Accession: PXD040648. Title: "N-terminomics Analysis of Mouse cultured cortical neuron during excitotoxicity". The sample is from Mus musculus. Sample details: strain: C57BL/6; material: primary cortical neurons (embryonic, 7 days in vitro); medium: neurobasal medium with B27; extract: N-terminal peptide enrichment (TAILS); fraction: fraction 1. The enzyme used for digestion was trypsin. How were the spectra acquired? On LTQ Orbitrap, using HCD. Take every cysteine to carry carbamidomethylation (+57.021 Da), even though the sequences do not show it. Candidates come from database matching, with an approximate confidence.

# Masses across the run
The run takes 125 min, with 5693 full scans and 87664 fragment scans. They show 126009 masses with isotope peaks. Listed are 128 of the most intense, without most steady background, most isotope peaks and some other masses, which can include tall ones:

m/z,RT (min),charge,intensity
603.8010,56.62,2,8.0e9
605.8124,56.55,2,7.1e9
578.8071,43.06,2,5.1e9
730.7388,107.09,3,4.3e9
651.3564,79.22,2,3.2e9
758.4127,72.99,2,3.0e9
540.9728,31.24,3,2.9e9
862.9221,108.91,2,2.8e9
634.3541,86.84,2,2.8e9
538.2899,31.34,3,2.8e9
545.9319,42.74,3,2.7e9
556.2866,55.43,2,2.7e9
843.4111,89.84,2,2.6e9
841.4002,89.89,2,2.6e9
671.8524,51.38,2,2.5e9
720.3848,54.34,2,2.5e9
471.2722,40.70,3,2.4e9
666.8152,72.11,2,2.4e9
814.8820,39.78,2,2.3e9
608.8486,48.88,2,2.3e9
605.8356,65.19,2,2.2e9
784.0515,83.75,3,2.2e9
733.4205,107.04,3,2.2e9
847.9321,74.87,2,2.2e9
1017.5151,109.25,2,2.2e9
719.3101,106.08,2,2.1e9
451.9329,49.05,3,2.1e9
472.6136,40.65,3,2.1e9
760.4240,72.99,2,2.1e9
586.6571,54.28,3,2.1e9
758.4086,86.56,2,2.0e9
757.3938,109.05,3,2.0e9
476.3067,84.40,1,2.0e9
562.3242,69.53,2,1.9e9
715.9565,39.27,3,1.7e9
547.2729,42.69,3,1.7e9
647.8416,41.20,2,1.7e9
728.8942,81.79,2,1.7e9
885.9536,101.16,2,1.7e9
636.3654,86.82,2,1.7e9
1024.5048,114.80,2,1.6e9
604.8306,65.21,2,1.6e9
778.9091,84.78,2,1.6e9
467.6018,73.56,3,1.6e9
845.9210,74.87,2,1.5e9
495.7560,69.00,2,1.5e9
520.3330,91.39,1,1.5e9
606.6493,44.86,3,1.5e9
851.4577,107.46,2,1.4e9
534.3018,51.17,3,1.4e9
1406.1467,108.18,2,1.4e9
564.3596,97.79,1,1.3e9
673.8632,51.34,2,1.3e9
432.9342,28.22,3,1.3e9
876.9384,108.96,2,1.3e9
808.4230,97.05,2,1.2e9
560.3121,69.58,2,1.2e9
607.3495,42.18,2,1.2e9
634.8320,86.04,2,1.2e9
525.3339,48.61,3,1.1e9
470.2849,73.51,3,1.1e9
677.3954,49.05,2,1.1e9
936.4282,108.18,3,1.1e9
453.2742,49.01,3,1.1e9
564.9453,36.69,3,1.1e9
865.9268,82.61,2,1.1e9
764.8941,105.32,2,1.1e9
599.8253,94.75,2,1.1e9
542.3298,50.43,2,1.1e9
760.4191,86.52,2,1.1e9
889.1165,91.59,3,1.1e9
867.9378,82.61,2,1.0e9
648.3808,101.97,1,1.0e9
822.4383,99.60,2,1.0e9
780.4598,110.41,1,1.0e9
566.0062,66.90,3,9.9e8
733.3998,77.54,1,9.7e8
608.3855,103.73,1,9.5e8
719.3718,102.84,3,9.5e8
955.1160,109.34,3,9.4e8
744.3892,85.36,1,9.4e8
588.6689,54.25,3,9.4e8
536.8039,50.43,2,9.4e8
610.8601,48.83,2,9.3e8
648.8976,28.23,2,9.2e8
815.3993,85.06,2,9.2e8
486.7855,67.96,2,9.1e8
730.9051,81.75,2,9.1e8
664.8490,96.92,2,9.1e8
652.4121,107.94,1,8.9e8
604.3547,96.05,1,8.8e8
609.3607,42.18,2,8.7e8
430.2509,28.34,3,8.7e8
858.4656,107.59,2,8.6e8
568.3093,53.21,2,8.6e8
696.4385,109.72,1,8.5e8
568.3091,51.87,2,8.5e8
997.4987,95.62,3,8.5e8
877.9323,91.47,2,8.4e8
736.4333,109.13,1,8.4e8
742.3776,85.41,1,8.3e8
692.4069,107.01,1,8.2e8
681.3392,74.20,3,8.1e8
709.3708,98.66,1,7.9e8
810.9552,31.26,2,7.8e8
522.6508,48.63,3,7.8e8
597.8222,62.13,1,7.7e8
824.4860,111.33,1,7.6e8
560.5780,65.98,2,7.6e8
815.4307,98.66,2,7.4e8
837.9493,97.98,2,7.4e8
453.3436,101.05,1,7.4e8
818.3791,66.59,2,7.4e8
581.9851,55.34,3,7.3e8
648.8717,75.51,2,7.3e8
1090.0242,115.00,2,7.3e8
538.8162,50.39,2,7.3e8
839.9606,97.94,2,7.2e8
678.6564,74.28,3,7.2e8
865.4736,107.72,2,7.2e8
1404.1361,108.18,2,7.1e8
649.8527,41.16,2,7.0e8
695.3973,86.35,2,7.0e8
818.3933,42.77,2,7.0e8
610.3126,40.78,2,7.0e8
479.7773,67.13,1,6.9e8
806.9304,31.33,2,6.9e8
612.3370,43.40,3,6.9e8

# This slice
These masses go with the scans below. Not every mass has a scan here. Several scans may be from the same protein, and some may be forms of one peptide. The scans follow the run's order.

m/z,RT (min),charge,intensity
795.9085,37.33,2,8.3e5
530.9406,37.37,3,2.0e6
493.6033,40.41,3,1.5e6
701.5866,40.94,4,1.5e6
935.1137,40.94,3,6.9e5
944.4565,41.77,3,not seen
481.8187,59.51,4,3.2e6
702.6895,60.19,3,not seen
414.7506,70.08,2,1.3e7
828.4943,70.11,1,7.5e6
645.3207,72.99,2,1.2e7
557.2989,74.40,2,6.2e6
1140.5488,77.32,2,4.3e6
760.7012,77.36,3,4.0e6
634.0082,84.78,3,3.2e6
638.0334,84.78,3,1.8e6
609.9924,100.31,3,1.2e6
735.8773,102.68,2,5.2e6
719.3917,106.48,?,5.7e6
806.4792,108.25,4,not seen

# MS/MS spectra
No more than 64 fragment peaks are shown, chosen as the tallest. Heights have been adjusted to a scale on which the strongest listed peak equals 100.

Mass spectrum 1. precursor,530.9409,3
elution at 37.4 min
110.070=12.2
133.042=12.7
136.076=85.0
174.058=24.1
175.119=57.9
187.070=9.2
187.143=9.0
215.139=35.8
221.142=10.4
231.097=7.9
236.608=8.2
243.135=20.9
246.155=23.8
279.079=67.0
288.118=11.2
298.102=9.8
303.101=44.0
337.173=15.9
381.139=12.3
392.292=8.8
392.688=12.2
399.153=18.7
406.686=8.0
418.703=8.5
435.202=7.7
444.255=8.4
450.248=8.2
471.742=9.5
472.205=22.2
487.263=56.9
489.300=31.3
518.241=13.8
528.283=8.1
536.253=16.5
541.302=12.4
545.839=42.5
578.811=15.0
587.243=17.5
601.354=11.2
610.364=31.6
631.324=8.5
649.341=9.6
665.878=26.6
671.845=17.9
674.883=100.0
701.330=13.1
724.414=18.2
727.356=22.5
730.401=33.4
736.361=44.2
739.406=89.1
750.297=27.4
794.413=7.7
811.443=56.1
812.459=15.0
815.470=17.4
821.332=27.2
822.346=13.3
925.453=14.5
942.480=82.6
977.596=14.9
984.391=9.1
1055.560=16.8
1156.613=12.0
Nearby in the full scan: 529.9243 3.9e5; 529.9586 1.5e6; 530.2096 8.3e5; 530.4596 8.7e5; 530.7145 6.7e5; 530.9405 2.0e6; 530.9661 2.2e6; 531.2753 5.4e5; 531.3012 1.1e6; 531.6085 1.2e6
Annotation:
175.119: y1 +R
392.292: y3 +GK[Dimethyl:2H(4)]
724.414: y6 +SNM
811.443: y7 +S
942.480: y8 +M
471.742: y8^2+
1055.560: y9 +I
528.283: y9^2+
1156.613: y10 +T
578.811: y10^2+
671.845: y12^2+ +GE
736.361: y13^2+ +E
435.202: b4
536.253: b5 +T
649.341: b6 +I
794.413: y7-NH3
925.453: y8-NH3
727.356: y13-H2O^2+
518.241: b5-H2O
631.324: b6-H2O
221.142: a2
288.118: internal GET
ID: [Dimethyl:2H(4)]-SEGETIMSSNMGK[Dimethyl:2H(4)]R (0.90)

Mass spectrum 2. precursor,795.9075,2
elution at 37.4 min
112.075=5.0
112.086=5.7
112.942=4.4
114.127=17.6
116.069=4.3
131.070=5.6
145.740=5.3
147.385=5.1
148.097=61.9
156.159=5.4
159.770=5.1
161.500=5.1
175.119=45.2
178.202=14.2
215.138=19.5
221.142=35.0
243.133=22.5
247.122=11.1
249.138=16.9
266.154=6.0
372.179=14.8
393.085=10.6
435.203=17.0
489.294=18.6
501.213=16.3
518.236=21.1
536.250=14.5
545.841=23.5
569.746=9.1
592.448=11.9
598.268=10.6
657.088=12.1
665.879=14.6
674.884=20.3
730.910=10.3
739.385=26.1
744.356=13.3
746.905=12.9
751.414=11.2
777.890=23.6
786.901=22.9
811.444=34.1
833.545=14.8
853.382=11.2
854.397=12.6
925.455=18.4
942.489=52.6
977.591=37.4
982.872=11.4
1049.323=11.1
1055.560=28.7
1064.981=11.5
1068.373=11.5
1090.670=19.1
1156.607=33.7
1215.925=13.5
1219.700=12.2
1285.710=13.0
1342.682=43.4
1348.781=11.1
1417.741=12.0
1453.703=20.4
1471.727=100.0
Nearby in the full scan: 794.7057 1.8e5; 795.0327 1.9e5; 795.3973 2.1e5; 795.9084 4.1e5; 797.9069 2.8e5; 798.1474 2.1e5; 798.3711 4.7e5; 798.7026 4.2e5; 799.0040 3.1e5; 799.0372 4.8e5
Same neutral mass as scan 1, in a different charge state and at about the same time. The peaks in common include scan 1's b4, b5, y1, y7, y8, y9 and y10.
Annotation:
175.119: y1 +R
811.444: y7
942.489: y8 +M
1055.560: y9 +I
1156.607: y10 +T
1342.682: y12 +GE
1471.727: y13 +E
249.138: b2 +[Dimethyl:2H(4)]-SE
435.203: b4 +GE
536.250: b5 +T
925.455: y8-NH3
1453.703: y13-H2O
518.236: b5-H2O
221.142: a2
786.901: precursor-H2O^2+
215.138: internal TI
112.086: R-NH3 immonium
ID: [Dimethyl:2H(4)]-SEGETIMSSNMGK[Dimethyl:2H(4)]R (0.90)

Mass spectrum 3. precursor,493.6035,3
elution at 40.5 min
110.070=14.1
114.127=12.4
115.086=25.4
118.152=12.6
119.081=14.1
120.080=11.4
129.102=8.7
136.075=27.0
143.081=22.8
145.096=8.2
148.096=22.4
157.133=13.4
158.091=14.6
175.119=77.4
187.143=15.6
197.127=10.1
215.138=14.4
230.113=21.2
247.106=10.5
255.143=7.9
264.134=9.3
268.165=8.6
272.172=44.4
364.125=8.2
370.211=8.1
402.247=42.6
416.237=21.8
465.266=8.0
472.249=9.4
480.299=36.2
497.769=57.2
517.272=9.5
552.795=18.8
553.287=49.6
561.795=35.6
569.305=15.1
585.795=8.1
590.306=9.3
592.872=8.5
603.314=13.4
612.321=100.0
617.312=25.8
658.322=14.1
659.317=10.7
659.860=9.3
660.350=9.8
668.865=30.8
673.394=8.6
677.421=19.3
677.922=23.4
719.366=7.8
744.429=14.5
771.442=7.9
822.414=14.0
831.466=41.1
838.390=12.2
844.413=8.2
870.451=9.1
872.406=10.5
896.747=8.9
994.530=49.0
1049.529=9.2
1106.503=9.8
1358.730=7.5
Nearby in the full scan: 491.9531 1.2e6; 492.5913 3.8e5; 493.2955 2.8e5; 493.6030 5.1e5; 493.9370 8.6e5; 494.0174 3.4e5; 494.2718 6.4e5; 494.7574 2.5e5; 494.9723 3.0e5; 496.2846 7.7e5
Annotation:
175.119: y1 +R
402.247: y3 +IN
517.272: y4 +D
673.394: y5 +K[Dimethyl]
744.429: y6 +A
831.466: y7 +S
416.237: y7^2+
994.530: y8 +Y
497.769: y8^2+
561.795: y9^2+ +Q
612.321: y10^2+ +T
668.865: y11^2+ +L
143.081: b2 +AA
158.091: y1-NH3
552.795: y9-H2O^2+
553.287: y9-NH3^2+
603.314: y10-H2O^2+
659.860: y11-H2O^2+
660.350: y11-NH3^2+
115.086: a2
187.143: internal LT-CO
197.127: internal LT-H2O
215.138: internal LT
230.113: internal TQ
136.075: Y immonium
ID: AALTQYSAK[Dimethyl]DINR (0.90)

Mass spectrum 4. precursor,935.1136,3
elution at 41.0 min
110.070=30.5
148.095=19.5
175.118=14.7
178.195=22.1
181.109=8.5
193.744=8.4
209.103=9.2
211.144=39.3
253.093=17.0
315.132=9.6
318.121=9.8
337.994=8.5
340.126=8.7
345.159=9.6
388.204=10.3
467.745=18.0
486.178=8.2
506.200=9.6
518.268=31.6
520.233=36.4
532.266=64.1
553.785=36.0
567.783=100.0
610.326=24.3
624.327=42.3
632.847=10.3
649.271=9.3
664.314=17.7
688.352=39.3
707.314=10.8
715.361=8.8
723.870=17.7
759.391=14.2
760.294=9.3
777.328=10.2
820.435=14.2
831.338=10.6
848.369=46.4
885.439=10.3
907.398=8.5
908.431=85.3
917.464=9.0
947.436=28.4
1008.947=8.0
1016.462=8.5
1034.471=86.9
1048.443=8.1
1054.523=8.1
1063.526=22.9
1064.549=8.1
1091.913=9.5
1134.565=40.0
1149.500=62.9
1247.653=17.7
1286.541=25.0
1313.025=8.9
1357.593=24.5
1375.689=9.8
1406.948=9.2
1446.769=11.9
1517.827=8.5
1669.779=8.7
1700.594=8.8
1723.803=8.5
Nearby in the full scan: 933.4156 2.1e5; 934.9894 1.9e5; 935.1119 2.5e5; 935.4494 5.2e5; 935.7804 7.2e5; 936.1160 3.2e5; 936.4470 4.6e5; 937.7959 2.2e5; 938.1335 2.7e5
Annotation:
175.118: y1 +R
520.233: y4 +GQC
649.271: y5 +E
777.328: y6 +Q
848.369: y7 +A
947.436: y8 +V
1034.471: y9 +S
1149.500: y10 +D
1286.541: y11 +H
1357.593: y12 +A
1669.779: y15 +IQA
388.204: b3 +AK[Dimethyl]C
664.314: b5 +FE
820.435: b6 +K[Dimethyl]
467.745: b7^2+ +N
1063.526: b8 +E
532.266: b8^2+
1134.565: b9 +A
567.783: b9^2+
1247.653: b10 +I
624.327: b10^2+
1375.689: b11 +Q
688.352: b11^2+
1446.769: b12 +A
723.870: b12^2+
759.391: b13^2+ +A
885.439: b15^2+ +HD
318.121: y2-NH3
760.294: y6-NH3
831.338: y7-NH3
1016.462: y9-H2O
1723.803: y16-NH3
211.144: b2-NH3
917.464: b7-NH3
715.361: b12-NH3^2+
181.109: internal AH-CO
209.103: internal AH
253.093: internal HD
315.132: internal NEA
340.126: internal HDS
110.070: H immonium
ID: AK[Dimethyl]CFEK[Dimethyl]NEAIQAAHDSVAQEGQCR (0.85)

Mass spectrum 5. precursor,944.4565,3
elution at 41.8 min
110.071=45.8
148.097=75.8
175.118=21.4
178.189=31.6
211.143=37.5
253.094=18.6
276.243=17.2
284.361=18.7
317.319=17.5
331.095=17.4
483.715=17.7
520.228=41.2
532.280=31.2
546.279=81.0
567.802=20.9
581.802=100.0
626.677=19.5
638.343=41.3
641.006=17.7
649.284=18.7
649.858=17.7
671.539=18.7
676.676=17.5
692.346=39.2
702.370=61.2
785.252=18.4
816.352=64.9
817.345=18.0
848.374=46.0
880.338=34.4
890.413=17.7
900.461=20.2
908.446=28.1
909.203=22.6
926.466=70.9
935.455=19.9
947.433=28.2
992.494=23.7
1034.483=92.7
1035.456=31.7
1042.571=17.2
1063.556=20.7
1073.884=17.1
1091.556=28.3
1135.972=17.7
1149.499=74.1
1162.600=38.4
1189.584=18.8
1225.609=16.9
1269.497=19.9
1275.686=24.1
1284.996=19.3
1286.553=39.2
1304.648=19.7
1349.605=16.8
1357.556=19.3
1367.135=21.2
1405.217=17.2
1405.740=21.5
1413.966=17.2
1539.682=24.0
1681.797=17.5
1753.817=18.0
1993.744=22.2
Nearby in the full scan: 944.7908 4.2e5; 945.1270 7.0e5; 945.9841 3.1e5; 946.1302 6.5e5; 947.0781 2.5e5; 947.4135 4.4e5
Against scan 4, the neutral mass is about 28.03 Da heavier. Shared peaks include that scan's y1, y4, y5, y7, y8, y9, y10 and y11. Shifted by that mass, divided by the ion's charge: that scan's b5 to 692.346, b8 to 1091.556, b8^2+ to 546.279, b9 to 1162.600, b9^2+ to 581.802.
Annotation:
175.118: y1 +R
520.228: y4 +GQC
649.284: y5 +E
848.374: y7 +AQ
947.433: y8 +V
1034.483: y9 +S
1149.499: y10 +D
1286.553: y11 +H
692.346: b5
1091.556: b8 +K[Dimethyl]NE
546.279: b8^2+
1162.600: b9 +A
581.802: b9^2+
1275.686: b10 +I
638.343: b10^2+
702.370: b11^2+ +Q
992.494: b17^2+
1539.682: y14-NH3
1063.556: a8
253.094: internal HD
110.071: H immonium
ID: [Dimethyl]-AK[Dimethyl]CFEK[Dimethyl]NEAIQAAHDSVAQEGQCR (0.90)

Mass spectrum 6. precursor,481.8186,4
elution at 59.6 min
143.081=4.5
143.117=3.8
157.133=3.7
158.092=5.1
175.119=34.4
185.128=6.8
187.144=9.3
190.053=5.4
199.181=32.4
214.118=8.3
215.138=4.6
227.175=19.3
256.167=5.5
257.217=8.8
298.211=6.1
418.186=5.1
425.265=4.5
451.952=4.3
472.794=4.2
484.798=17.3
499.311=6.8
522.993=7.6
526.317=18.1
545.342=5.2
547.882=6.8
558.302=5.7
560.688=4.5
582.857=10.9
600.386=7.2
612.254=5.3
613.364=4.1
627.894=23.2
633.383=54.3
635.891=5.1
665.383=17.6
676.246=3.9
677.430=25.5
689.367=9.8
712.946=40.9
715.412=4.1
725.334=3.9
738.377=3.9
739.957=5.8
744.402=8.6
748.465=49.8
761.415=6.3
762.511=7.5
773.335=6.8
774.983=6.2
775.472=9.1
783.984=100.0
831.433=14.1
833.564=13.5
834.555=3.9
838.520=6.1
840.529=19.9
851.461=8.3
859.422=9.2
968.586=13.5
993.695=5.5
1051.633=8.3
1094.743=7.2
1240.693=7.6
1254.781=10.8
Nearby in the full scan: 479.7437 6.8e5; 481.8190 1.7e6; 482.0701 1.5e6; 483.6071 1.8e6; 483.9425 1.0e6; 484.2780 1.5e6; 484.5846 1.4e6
Annotation:
175.119: y1 +R
545.342: y5
762.511: y7 +GK[Dimethyl:2H(4)]
833.564: y8 +A
993.695: y9 +K[Dimethyl:2H(4)]
1094.743: y10 +T
547.882: y10^2+
1254.781: y11 +C
627.894: y11^2+
677.430: y12^2+ +V
451.952: y12^3+
712.946: y13^2+ +A
748.465: y14^2+ +A
499.311: y14^3+
783.984: y15^2+ +A
522.993: y15^3+
840.529: y16^2+ +L
560.688: y16^3+
158.092: y1-NH3
739.957: y14-NH3^2+
774.983: y15-H2O^2+
775.472: y15-NH3^2+
143.081: internal AA
157.133: internal LA-CO
185.128: internal LA
199.181: internal LL-CO
214.118: internal AAA
227.175: internal LL
256.167: internal LAA
298.211: internal LLA
ID: [Dimethyl:2H(4)]-VLLAAAVCTK[Dimethyl:2H(4)]AGK[Dimethyl:2H(4)]AIVSR (0.90)

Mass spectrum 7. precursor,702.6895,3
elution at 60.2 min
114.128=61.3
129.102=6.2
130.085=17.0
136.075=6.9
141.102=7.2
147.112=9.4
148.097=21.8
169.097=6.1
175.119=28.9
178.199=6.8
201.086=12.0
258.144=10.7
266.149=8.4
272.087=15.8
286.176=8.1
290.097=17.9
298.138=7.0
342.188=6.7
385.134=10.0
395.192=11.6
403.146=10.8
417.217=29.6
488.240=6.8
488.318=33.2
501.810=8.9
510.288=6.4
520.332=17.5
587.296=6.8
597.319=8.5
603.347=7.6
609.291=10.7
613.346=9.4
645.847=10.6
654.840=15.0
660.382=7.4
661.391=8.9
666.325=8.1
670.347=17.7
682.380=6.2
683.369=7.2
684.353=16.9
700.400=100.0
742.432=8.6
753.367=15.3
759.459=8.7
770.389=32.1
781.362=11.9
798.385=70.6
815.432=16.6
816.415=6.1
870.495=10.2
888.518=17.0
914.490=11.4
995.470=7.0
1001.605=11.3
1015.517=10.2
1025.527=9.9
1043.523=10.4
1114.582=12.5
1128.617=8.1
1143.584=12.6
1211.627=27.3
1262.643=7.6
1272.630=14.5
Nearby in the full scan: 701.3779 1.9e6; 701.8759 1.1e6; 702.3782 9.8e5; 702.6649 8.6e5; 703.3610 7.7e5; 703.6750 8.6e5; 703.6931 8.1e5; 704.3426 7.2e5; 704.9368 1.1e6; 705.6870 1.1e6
Annotation:
175.119: y1 +R
488.318: y4 +TVL
603.347: y5 +D
700.400: y6 +P
815.432: y7 +D
914.490: y8 +V
1043.523: y9 +E
1114.582: y10 +A
1211.627: y11 +P
654.840: y12^2+ +P
342.188: b3 +R[Methyl]GN
510.288: b5 +PA
597.319: b6 +S
684.353: b7 +S
798.385: b8 +N
682.380: y6-H2O
683.369: y6-NH3
1025.527: y9-H2O
645.847: y12-H2O^2+
666.325: b7-H2O
781.362: b8-NH3
488.240: b10-NH3^2+
770.389: a8
141.102: internal PA-CO
169.097: internal PA
201.086: internal AE
266.149: internal PPA
298.138: internal PAE
395.192: internal PPAE
609.291: internal PPAEVD
ID: R[Methyl]GNPASSNPPAEVDPDTVLR (0.85)

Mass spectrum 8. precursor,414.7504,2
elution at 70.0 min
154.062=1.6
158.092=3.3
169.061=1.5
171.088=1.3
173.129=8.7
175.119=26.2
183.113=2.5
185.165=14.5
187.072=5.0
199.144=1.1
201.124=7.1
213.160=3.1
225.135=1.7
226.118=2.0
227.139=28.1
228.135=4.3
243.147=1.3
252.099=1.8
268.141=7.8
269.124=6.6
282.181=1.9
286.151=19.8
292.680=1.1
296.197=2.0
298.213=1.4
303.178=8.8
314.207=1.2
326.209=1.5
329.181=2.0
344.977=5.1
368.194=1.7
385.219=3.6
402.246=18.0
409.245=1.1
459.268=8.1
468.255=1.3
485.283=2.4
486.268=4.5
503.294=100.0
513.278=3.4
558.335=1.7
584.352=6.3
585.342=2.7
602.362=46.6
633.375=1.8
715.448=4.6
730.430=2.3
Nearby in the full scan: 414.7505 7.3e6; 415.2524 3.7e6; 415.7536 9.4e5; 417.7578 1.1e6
Annotation:
175.119: y1 +R
303.178: y2 +Q
402.246: y3 +V
503.294: y4 +T
602.362: y5 +V
715.448: y6 +L
227.139: b2 +[Acetyl]-AL
326.209: b3 +V
158.092: y1-NH3
286.151: y2-NH3
385.219: y3-NH3
485.283: y4-H2O
486.268: y4-NH3
243.147: y4-H2O^2+
584.352: y5-H2O
292.680: y5-H2O^2+
409.245: b4-H2O
199.144: a2
298.213: a3
173.129: internal VT-CO
183.113: internal VT-H2O
185.165: internal LV-CO
201.124: internal VT
213.160: internal LV
228.135: internal VQ
296.197: internal LVT-H2O
314.207: internal LVT
329.181: internal TVQ
ID: [Acetyl]-ALVTVQR (0.99)

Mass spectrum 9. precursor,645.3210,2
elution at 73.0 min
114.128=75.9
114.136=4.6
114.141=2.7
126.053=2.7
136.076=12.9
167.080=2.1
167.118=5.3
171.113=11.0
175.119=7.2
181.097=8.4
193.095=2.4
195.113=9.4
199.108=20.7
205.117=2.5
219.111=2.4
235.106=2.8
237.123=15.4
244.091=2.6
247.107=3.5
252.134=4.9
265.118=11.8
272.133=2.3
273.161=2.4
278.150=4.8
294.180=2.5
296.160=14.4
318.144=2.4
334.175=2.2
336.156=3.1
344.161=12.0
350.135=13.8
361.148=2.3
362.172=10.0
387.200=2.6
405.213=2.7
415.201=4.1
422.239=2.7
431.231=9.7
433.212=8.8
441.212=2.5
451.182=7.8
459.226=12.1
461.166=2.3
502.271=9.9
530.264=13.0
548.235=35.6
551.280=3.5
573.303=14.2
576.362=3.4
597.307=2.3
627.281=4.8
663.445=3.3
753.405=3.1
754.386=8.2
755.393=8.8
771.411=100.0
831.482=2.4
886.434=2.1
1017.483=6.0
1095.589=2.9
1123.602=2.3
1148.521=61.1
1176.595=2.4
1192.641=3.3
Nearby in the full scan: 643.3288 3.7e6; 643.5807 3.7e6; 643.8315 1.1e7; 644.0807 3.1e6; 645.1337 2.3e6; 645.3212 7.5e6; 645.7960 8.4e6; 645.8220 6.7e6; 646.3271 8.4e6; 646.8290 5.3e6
Annotation:
175.119: y1 +R
771.411: y7
886.434: y8 +D
1017.483: y9 +M
1148.521: y10 +M
273.161: b2 +[Dimethyl]-LM
272.133: y2-NH3
753.405: y7-H2O
754.386: y7-NH3
114.128: a1
ID: [Dimethyl]-LMMDPLSGQNR (0.90)

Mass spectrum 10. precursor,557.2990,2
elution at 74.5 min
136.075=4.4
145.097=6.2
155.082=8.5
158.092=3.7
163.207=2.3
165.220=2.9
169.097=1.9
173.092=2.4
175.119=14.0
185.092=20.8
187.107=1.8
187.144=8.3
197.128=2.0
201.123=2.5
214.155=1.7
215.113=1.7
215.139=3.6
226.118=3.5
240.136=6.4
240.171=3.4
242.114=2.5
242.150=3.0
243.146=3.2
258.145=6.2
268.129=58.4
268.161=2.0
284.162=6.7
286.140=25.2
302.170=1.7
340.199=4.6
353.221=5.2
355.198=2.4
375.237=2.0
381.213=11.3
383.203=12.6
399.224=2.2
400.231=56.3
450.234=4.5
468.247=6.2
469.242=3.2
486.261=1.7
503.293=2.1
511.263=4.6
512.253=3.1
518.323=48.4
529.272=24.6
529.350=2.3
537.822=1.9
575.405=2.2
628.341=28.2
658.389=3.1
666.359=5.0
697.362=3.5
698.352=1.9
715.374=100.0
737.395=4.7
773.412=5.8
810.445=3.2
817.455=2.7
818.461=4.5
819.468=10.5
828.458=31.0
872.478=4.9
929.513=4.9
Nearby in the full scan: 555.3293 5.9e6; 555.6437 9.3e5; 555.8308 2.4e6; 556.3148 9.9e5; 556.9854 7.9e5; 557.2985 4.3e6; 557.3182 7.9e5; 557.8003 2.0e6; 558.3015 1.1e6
Annotation:
175.119: y1 +R
400.231: y4 +PAG
529.272: y5 +E
628.341: y6 +V
715.374: y7 +S
828.458: y8 +L
929.513: y9 +T
185.092: b2 +[Acetyl]-AA
286.140: b3 +T
399.224: b4 +L
486.261: b5 +S
158.092: y1-NH3
215.113: y2-NH3
383.203: y4-NH3
511.263: y5-H2O
697.362: y7-H2O
698.352: y7-NH3
810.445: y8-H2O
268.129: b3-H2O
381.213: b4-H2O
468.247: b5-H2O
258.145: a3
145.097: internal AT-CO
155.082: internal AT-H2O
169.097: internal PA
173.092: internal AT
187.107: internal SV
187.144: internal TL-CO
197.128: internal TL-H2O
201.123: internal LS
215.139: internal TL
226.118: internal PAG
284.162: internal TLS-H2O
302.170: internal TLS
ID: [Acetyl]-AATLSVEPAGR (0.99)

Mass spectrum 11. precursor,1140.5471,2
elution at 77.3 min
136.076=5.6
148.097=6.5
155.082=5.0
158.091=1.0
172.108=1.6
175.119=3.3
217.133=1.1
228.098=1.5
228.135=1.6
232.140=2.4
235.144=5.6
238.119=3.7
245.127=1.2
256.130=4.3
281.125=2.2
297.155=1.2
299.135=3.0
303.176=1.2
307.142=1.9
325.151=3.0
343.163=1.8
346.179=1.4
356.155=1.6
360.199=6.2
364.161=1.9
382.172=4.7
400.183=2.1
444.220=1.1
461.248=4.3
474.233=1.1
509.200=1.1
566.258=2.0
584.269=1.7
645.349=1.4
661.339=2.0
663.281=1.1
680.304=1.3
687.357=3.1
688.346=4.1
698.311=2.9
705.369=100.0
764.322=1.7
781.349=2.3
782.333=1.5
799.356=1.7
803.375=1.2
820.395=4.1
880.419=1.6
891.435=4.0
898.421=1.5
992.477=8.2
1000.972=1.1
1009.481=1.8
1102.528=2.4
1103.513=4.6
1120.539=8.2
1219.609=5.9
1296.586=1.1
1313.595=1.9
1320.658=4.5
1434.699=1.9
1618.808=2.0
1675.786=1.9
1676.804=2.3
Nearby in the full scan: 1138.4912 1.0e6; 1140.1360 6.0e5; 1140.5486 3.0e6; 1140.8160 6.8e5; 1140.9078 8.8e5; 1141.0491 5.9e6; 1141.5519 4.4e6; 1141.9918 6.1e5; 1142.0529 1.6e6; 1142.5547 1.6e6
Annotation:
175.119: y1 +R
232.140: y2 +G
303.176: y3 +A
461.248: y5 +TG
705.369: y7 +PF
820.395: y8 +D
891.435: y9 +A
992.477: y10 +T
1120.539: y11 +Q
1219.609: y12 +V
1320.658: y13 +T
1434.699: y14 +N
1675.786: y17 +GPS
1009.481: y21^2+
158.091: y1-NH3
444.220: y5-NH3
687.357: y7-H2O
688.346: y7-NH3
803.375: y8-NH3
1102.528: y11-H2O
1103.513: y11-NH3
1000.972: y21-NH3^2+
245.127: b2-H2O
235.144: a2
155.082: internal PG
228.135: internal VQ
238.119: internal PGT-H2O
256.130: internal PGT
281.125: internal PSN-H2O
299.135: internal PSN
343.163: internal PGTS
346.179: internal PFT
356.155: internal GPSN
400.183: internal PSNT
474.233: internal PFTGA
136.076: Y immonium
ID: YVPGTSGPSNTVQTADPFTGAGR (0.99)

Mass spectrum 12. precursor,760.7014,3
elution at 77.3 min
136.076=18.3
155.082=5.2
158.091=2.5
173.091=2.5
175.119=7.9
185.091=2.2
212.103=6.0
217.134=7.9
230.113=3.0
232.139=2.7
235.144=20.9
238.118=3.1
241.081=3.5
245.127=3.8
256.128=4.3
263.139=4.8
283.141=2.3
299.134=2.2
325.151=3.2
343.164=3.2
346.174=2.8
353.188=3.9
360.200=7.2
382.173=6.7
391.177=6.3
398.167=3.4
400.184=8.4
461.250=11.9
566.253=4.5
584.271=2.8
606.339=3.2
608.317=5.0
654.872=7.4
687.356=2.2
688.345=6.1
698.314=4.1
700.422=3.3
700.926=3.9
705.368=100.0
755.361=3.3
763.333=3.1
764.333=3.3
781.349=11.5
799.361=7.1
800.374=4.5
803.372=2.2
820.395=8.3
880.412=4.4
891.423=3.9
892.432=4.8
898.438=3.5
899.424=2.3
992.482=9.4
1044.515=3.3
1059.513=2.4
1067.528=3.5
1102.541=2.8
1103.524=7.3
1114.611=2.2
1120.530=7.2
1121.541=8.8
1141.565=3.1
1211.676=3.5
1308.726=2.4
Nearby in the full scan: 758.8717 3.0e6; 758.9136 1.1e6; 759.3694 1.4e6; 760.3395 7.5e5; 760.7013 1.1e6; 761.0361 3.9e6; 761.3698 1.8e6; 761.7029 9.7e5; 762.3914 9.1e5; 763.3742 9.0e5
The same neutral mass as scan 11, in a different charge state and at about the same time. Recurring here: scan 11's y1, y2, y5, y7, y8, y9, y10 and y11.
Annotation:
175.119: y1 +R
232.139: y2 +G
360.200: y4 +GA
461.250: y5 +T
608.317: y6 +F
705.368: y7 +P
353.188: y7^2+
820.395: y8 +D
891.423: y9 +A
992.482: y10 +T
1120.530: y11 +Q
263.139: b2 +YV
158.091: y1-NH3
687.356: y7-H2O
688.345: y7-NH3
803.372: y8-NH3
1103.524: y11-NH3
245.127: b2-H2O
235.144: a2
155.082: internal PG
173.091: internal TA
185.091: internal PS
212.103: internal QT-H2O
230.113: internal QT
238.118: internal PGT-H2O
256.128: internal PGT
299.134: internal PSN
343.164: internal PGTS
346.174: internal PFT
400.184: internal PSNT
136.076: Y immonium
1121.541: y11 isotope
ID: YVPGTSGPSNTVQTADPFTGAGR (0.99)

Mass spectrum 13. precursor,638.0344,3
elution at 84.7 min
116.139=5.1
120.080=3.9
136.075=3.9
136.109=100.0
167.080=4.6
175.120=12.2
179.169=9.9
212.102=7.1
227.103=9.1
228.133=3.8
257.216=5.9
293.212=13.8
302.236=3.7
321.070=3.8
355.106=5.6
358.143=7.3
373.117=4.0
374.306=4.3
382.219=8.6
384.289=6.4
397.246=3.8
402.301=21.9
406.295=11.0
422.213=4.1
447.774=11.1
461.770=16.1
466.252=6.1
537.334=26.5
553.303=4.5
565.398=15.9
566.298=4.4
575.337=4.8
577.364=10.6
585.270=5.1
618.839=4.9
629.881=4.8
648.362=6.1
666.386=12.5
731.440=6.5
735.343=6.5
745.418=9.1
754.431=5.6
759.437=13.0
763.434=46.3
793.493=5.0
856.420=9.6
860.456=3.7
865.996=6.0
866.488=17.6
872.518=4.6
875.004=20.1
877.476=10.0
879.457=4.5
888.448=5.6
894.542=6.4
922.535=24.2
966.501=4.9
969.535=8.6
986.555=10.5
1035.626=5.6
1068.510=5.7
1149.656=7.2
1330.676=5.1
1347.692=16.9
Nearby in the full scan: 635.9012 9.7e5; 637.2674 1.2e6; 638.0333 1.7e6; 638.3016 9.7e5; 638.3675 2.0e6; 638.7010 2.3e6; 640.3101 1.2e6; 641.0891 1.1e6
Annotation:
179.169: y1 +K[Dimethyl:2H(4)]
293.212: y2 +N
406.295: y3 +L
537.334: y4 +M
666.386: y5 +E
763.434: y6 +P
382.219: y6^2+
877.476: y7 +N
1347.692: y11
754.431: y12^2+ +K[Dimethyl:2H(4)]
875.004: y14^2+ +QL
565.398: b4
793.493: b6 +PM
397.246: b6^2+
922.535: b7 +E
461.770: b7^2+
1035.626: b8 +I
1149.656: b9 +N
575.337: b9^2+
648.362: y5-H2O
745.418: y6-H2O
860.456: y7-NH3
1330.676: y11-NH3
865.996: y14-H2O^2+
866.488: y14-NH3^2+
136.109: a1
894.542: a7
212.102: internal NP
227.103: internal PE
228.133: internal IN
358.143: internal PME
402.301: internal QLK[Dimethyl:2H(4)]
585.270: internal PMEIN
ID: [Dimethyl:2H(4)]-MQLK[Dimethyl:2H(4)]PMEINPEMLNK[Dimethyl:2H(4)] (0.90)

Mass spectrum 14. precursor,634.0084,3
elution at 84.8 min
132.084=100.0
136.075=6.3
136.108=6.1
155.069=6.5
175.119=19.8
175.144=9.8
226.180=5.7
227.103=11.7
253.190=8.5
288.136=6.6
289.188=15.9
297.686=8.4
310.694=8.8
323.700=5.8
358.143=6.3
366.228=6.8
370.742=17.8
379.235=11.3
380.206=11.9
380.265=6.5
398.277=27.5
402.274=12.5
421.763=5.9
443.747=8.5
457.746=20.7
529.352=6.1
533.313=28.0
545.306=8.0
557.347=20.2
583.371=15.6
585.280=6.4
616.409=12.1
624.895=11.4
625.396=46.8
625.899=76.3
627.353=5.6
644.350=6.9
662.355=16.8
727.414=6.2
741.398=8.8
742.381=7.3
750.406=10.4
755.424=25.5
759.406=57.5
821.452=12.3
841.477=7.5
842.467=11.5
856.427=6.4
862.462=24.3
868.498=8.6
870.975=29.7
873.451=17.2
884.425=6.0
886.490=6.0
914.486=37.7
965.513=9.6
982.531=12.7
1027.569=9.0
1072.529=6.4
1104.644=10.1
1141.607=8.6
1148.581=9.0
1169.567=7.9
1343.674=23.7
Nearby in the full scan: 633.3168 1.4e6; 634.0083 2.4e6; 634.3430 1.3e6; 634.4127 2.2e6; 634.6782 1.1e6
Annotation:
175.144: y1 +K[Dimethyl]
289.188: y2 +N
402.274: y3 +L
533.313: y4 +M
662.355: y5 +E
759.406: y6 +P
380.206: y6^2+
873.451: y7 +N
1343.674: y11
750.406: y12^2+ +K[Dimethyl]
870.975: y14^2+ +QL
288.136: b2 +[Dimethyl]-MQ
557.347: b4 +LK[Dimethyl]
914.486: b7 +PME
457.746: b7^2+
1027.569: b8 +I
1141.607: b9 +N
644.350: y5-H2O
741.398: y6-H2O
742.381: y6-NH3
856.427: y7-NH3
862.462: y14-NH3^2+
132.084: a1
529.352: a4
886.490: a7
227.103: internal PE
358.143: internal PME
398.277: internal QLK[Dimethyl]
ID: [Dimethyl]-MQLK[Dimethyl]PMEINPEMLNK[Dimethyl] (0.90)

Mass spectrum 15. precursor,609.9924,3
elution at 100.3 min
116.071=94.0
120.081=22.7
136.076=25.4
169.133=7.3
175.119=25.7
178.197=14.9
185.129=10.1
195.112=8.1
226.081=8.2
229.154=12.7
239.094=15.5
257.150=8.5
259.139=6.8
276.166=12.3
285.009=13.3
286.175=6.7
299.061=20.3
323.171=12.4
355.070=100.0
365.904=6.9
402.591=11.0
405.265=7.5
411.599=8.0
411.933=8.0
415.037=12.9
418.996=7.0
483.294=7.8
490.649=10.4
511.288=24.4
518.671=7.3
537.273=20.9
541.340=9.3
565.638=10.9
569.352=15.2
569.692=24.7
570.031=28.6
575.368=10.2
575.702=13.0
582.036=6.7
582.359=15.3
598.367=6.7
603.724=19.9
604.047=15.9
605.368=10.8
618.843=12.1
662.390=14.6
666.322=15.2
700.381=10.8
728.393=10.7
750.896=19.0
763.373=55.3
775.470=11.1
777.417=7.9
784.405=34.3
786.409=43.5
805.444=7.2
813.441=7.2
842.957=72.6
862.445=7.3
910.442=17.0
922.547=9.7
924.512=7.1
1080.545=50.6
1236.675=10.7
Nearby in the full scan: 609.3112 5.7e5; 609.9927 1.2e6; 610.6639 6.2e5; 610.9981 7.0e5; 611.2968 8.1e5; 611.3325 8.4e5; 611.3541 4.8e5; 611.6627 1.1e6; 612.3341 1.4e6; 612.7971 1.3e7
Annotation:
175.119: y1 +R
276.166: y2 +T
537.273: y4 +NF
666.322: y5 +E
763.373: y6 +P
910.442: y7 +F
1080.545: y9 +GL
1236.675: y10 +K[Dimethyl]
618.843: y10^2+
750.896: y12^2+ +TY
786.409: y13^2+ +A
842.957: y14^2+ +L
257.150: b2 +[Dimethyl]-DL
805.444: b7
259.139: y2-NH3
116.071: a1
229.154: a2
185.129: internal LA
286.175: internal LAT
120.081: F immonium
136.076: Y immonium
ID: [Dimethyl]-DLATYK[Dimethyl]GLFPENFTR (0.90)

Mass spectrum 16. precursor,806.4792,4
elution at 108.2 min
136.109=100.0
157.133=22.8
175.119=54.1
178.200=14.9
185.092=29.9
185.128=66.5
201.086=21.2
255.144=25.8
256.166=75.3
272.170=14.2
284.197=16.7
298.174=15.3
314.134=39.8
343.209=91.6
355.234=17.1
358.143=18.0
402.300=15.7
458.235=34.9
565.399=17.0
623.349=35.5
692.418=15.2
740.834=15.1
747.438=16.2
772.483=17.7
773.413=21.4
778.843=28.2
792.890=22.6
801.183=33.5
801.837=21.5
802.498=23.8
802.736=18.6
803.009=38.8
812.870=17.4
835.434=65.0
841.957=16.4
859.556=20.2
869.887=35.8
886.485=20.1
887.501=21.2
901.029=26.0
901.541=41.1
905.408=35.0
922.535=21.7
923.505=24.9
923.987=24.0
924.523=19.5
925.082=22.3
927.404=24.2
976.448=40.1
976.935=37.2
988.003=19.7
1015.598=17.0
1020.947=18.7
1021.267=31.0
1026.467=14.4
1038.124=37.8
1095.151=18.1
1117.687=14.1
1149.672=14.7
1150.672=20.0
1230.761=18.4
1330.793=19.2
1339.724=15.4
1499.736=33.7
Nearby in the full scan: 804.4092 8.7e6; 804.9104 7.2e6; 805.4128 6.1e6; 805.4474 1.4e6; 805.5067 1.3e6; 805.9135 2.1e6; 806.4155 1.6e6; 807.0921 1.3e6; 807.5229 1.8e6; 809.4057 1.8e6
Annotation:
175.119: y1 +R
773.413: y7
886.485: y8 +L
1117.687: y10 +AK[Dimethyl:2H(4)]
1230.761: y11 +L
565.399: b4
922.535: b7 +PME
1149.672: b9 +IN
1330.793: b23-NH3^2+
136.109: a1
1150.672: b9 isotope
ID: [Dimethyl:2H(4)]-MQLK[Dimethyl:2H(4)]PMEINPEMLNK[Dimethyl:2H(4)]VLAK[Dimethyl:2H(4)]LGVAGQWR (0.40)

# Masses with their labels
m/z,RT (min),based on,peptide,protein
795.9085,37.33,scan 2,[Dimethyl:2H(4)]-SEGETIMSSNMGK[Dimethyl:2H(4)]R,Arcn1
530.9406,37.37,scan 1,[Dimethyl:2H(4)]-SEGETIMSSNMGK[Dimethyl:2H(4)]R,Arcn1
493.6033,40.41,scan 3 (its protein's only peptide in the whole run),AALTQYSAK[Dimethyl]DINR,Srcin1 (rests on one peptide)
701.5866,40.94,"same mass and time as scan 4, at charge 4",AK[Dimethyl]CFEK[Dimethyl]NEAIQAAHDSVAQEGQCR,Uchl1
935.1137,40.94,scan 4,AK[Dimethyl]CFEK[Dimethyl]NEAIQAAHDSVAQEGQCR,Uchl1
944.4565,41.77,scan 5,[Dimethyl]-AK[Dimethyl]CFEK[Dimethyl]NEAIQAAHDSVAQEGQCR,Uchl1
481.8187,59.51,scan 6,[Dimethyl:2H(4)]-VLLAAAVCTK[Dimethyl:2H(4)]AGK[Dimethyl:2H(4)]AIVSR,Arcn1
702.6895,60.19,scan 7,R[Methyl]GNPASSNPPAEVDPDTVLR,Poldip3
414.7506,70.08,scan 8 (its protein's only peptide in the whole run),[Acetyl]-ALVTVQR,Ssh2 (rests on one peptide)
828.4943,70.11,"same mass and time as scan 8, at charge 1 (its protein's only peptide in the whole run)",[Acetyl]-ALVTVQR,Ssh2 (rests on one peptide)
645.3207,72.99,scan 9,[Dimethyl]-LMMDPLSGQNR,Hnrnpr
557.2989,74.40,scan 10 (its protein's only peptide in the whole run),[Acetyl]-AATLSVEPAGR,Acot6 (rests on one peptide)
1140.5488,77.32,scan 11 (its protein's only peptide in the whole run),YVPGTSGPSNTVQTADPFTGAGR,Plaa (rests on one peptide)
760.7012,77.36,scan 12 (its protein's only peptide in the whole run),YVPGTSGPSNTVQTADPFTGAGR,Plaa (rests on one peptide)
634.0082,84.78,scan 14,[Dimethyl]-MQLK[Dimethyl]PMEINPEMLNK[Dimethyl],Uchl1
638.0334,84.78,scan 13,[Dimethyl:2H(4)]-MQLK[Dimethyl:2H(4)]PMEINPEMLNK[Dimethyl:2H(4)],Uchl1
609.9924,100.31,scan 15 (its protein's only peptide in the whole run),[Dimethyl]-DLATYK[Dimethyl]GLFPENFTR,Amph (rests on one peptide)
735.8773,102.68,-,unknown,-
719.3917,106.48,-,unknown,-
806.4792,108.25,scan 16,[Dimethyl:2H(4)]-MQLK[Dimethyl:2H(4)]PMEINPEMLNK[Dimethyl:2H(4)]VLAK[Dimethyl:2H(4)]LGVAGQWR (only a guess),"Uchl1, if the peptide is right"

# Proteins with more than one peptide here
- Scans 1, 2 and 6: 2 peptides of Coatomer subunit delta (Arcn1, Q5XJY5). These scans cover residues 2-19 and 244-257 of its 511 residues.
- Scans 4, 5, 13 and 14: 2 peptides of Ubiquitin carboxyl-terminal hydrolase isozyme L1 (Uchl1, Q9R0P9). These scans cover residues 1-15 and 130-153 of its 223 residues. Scan 16 may belong here too.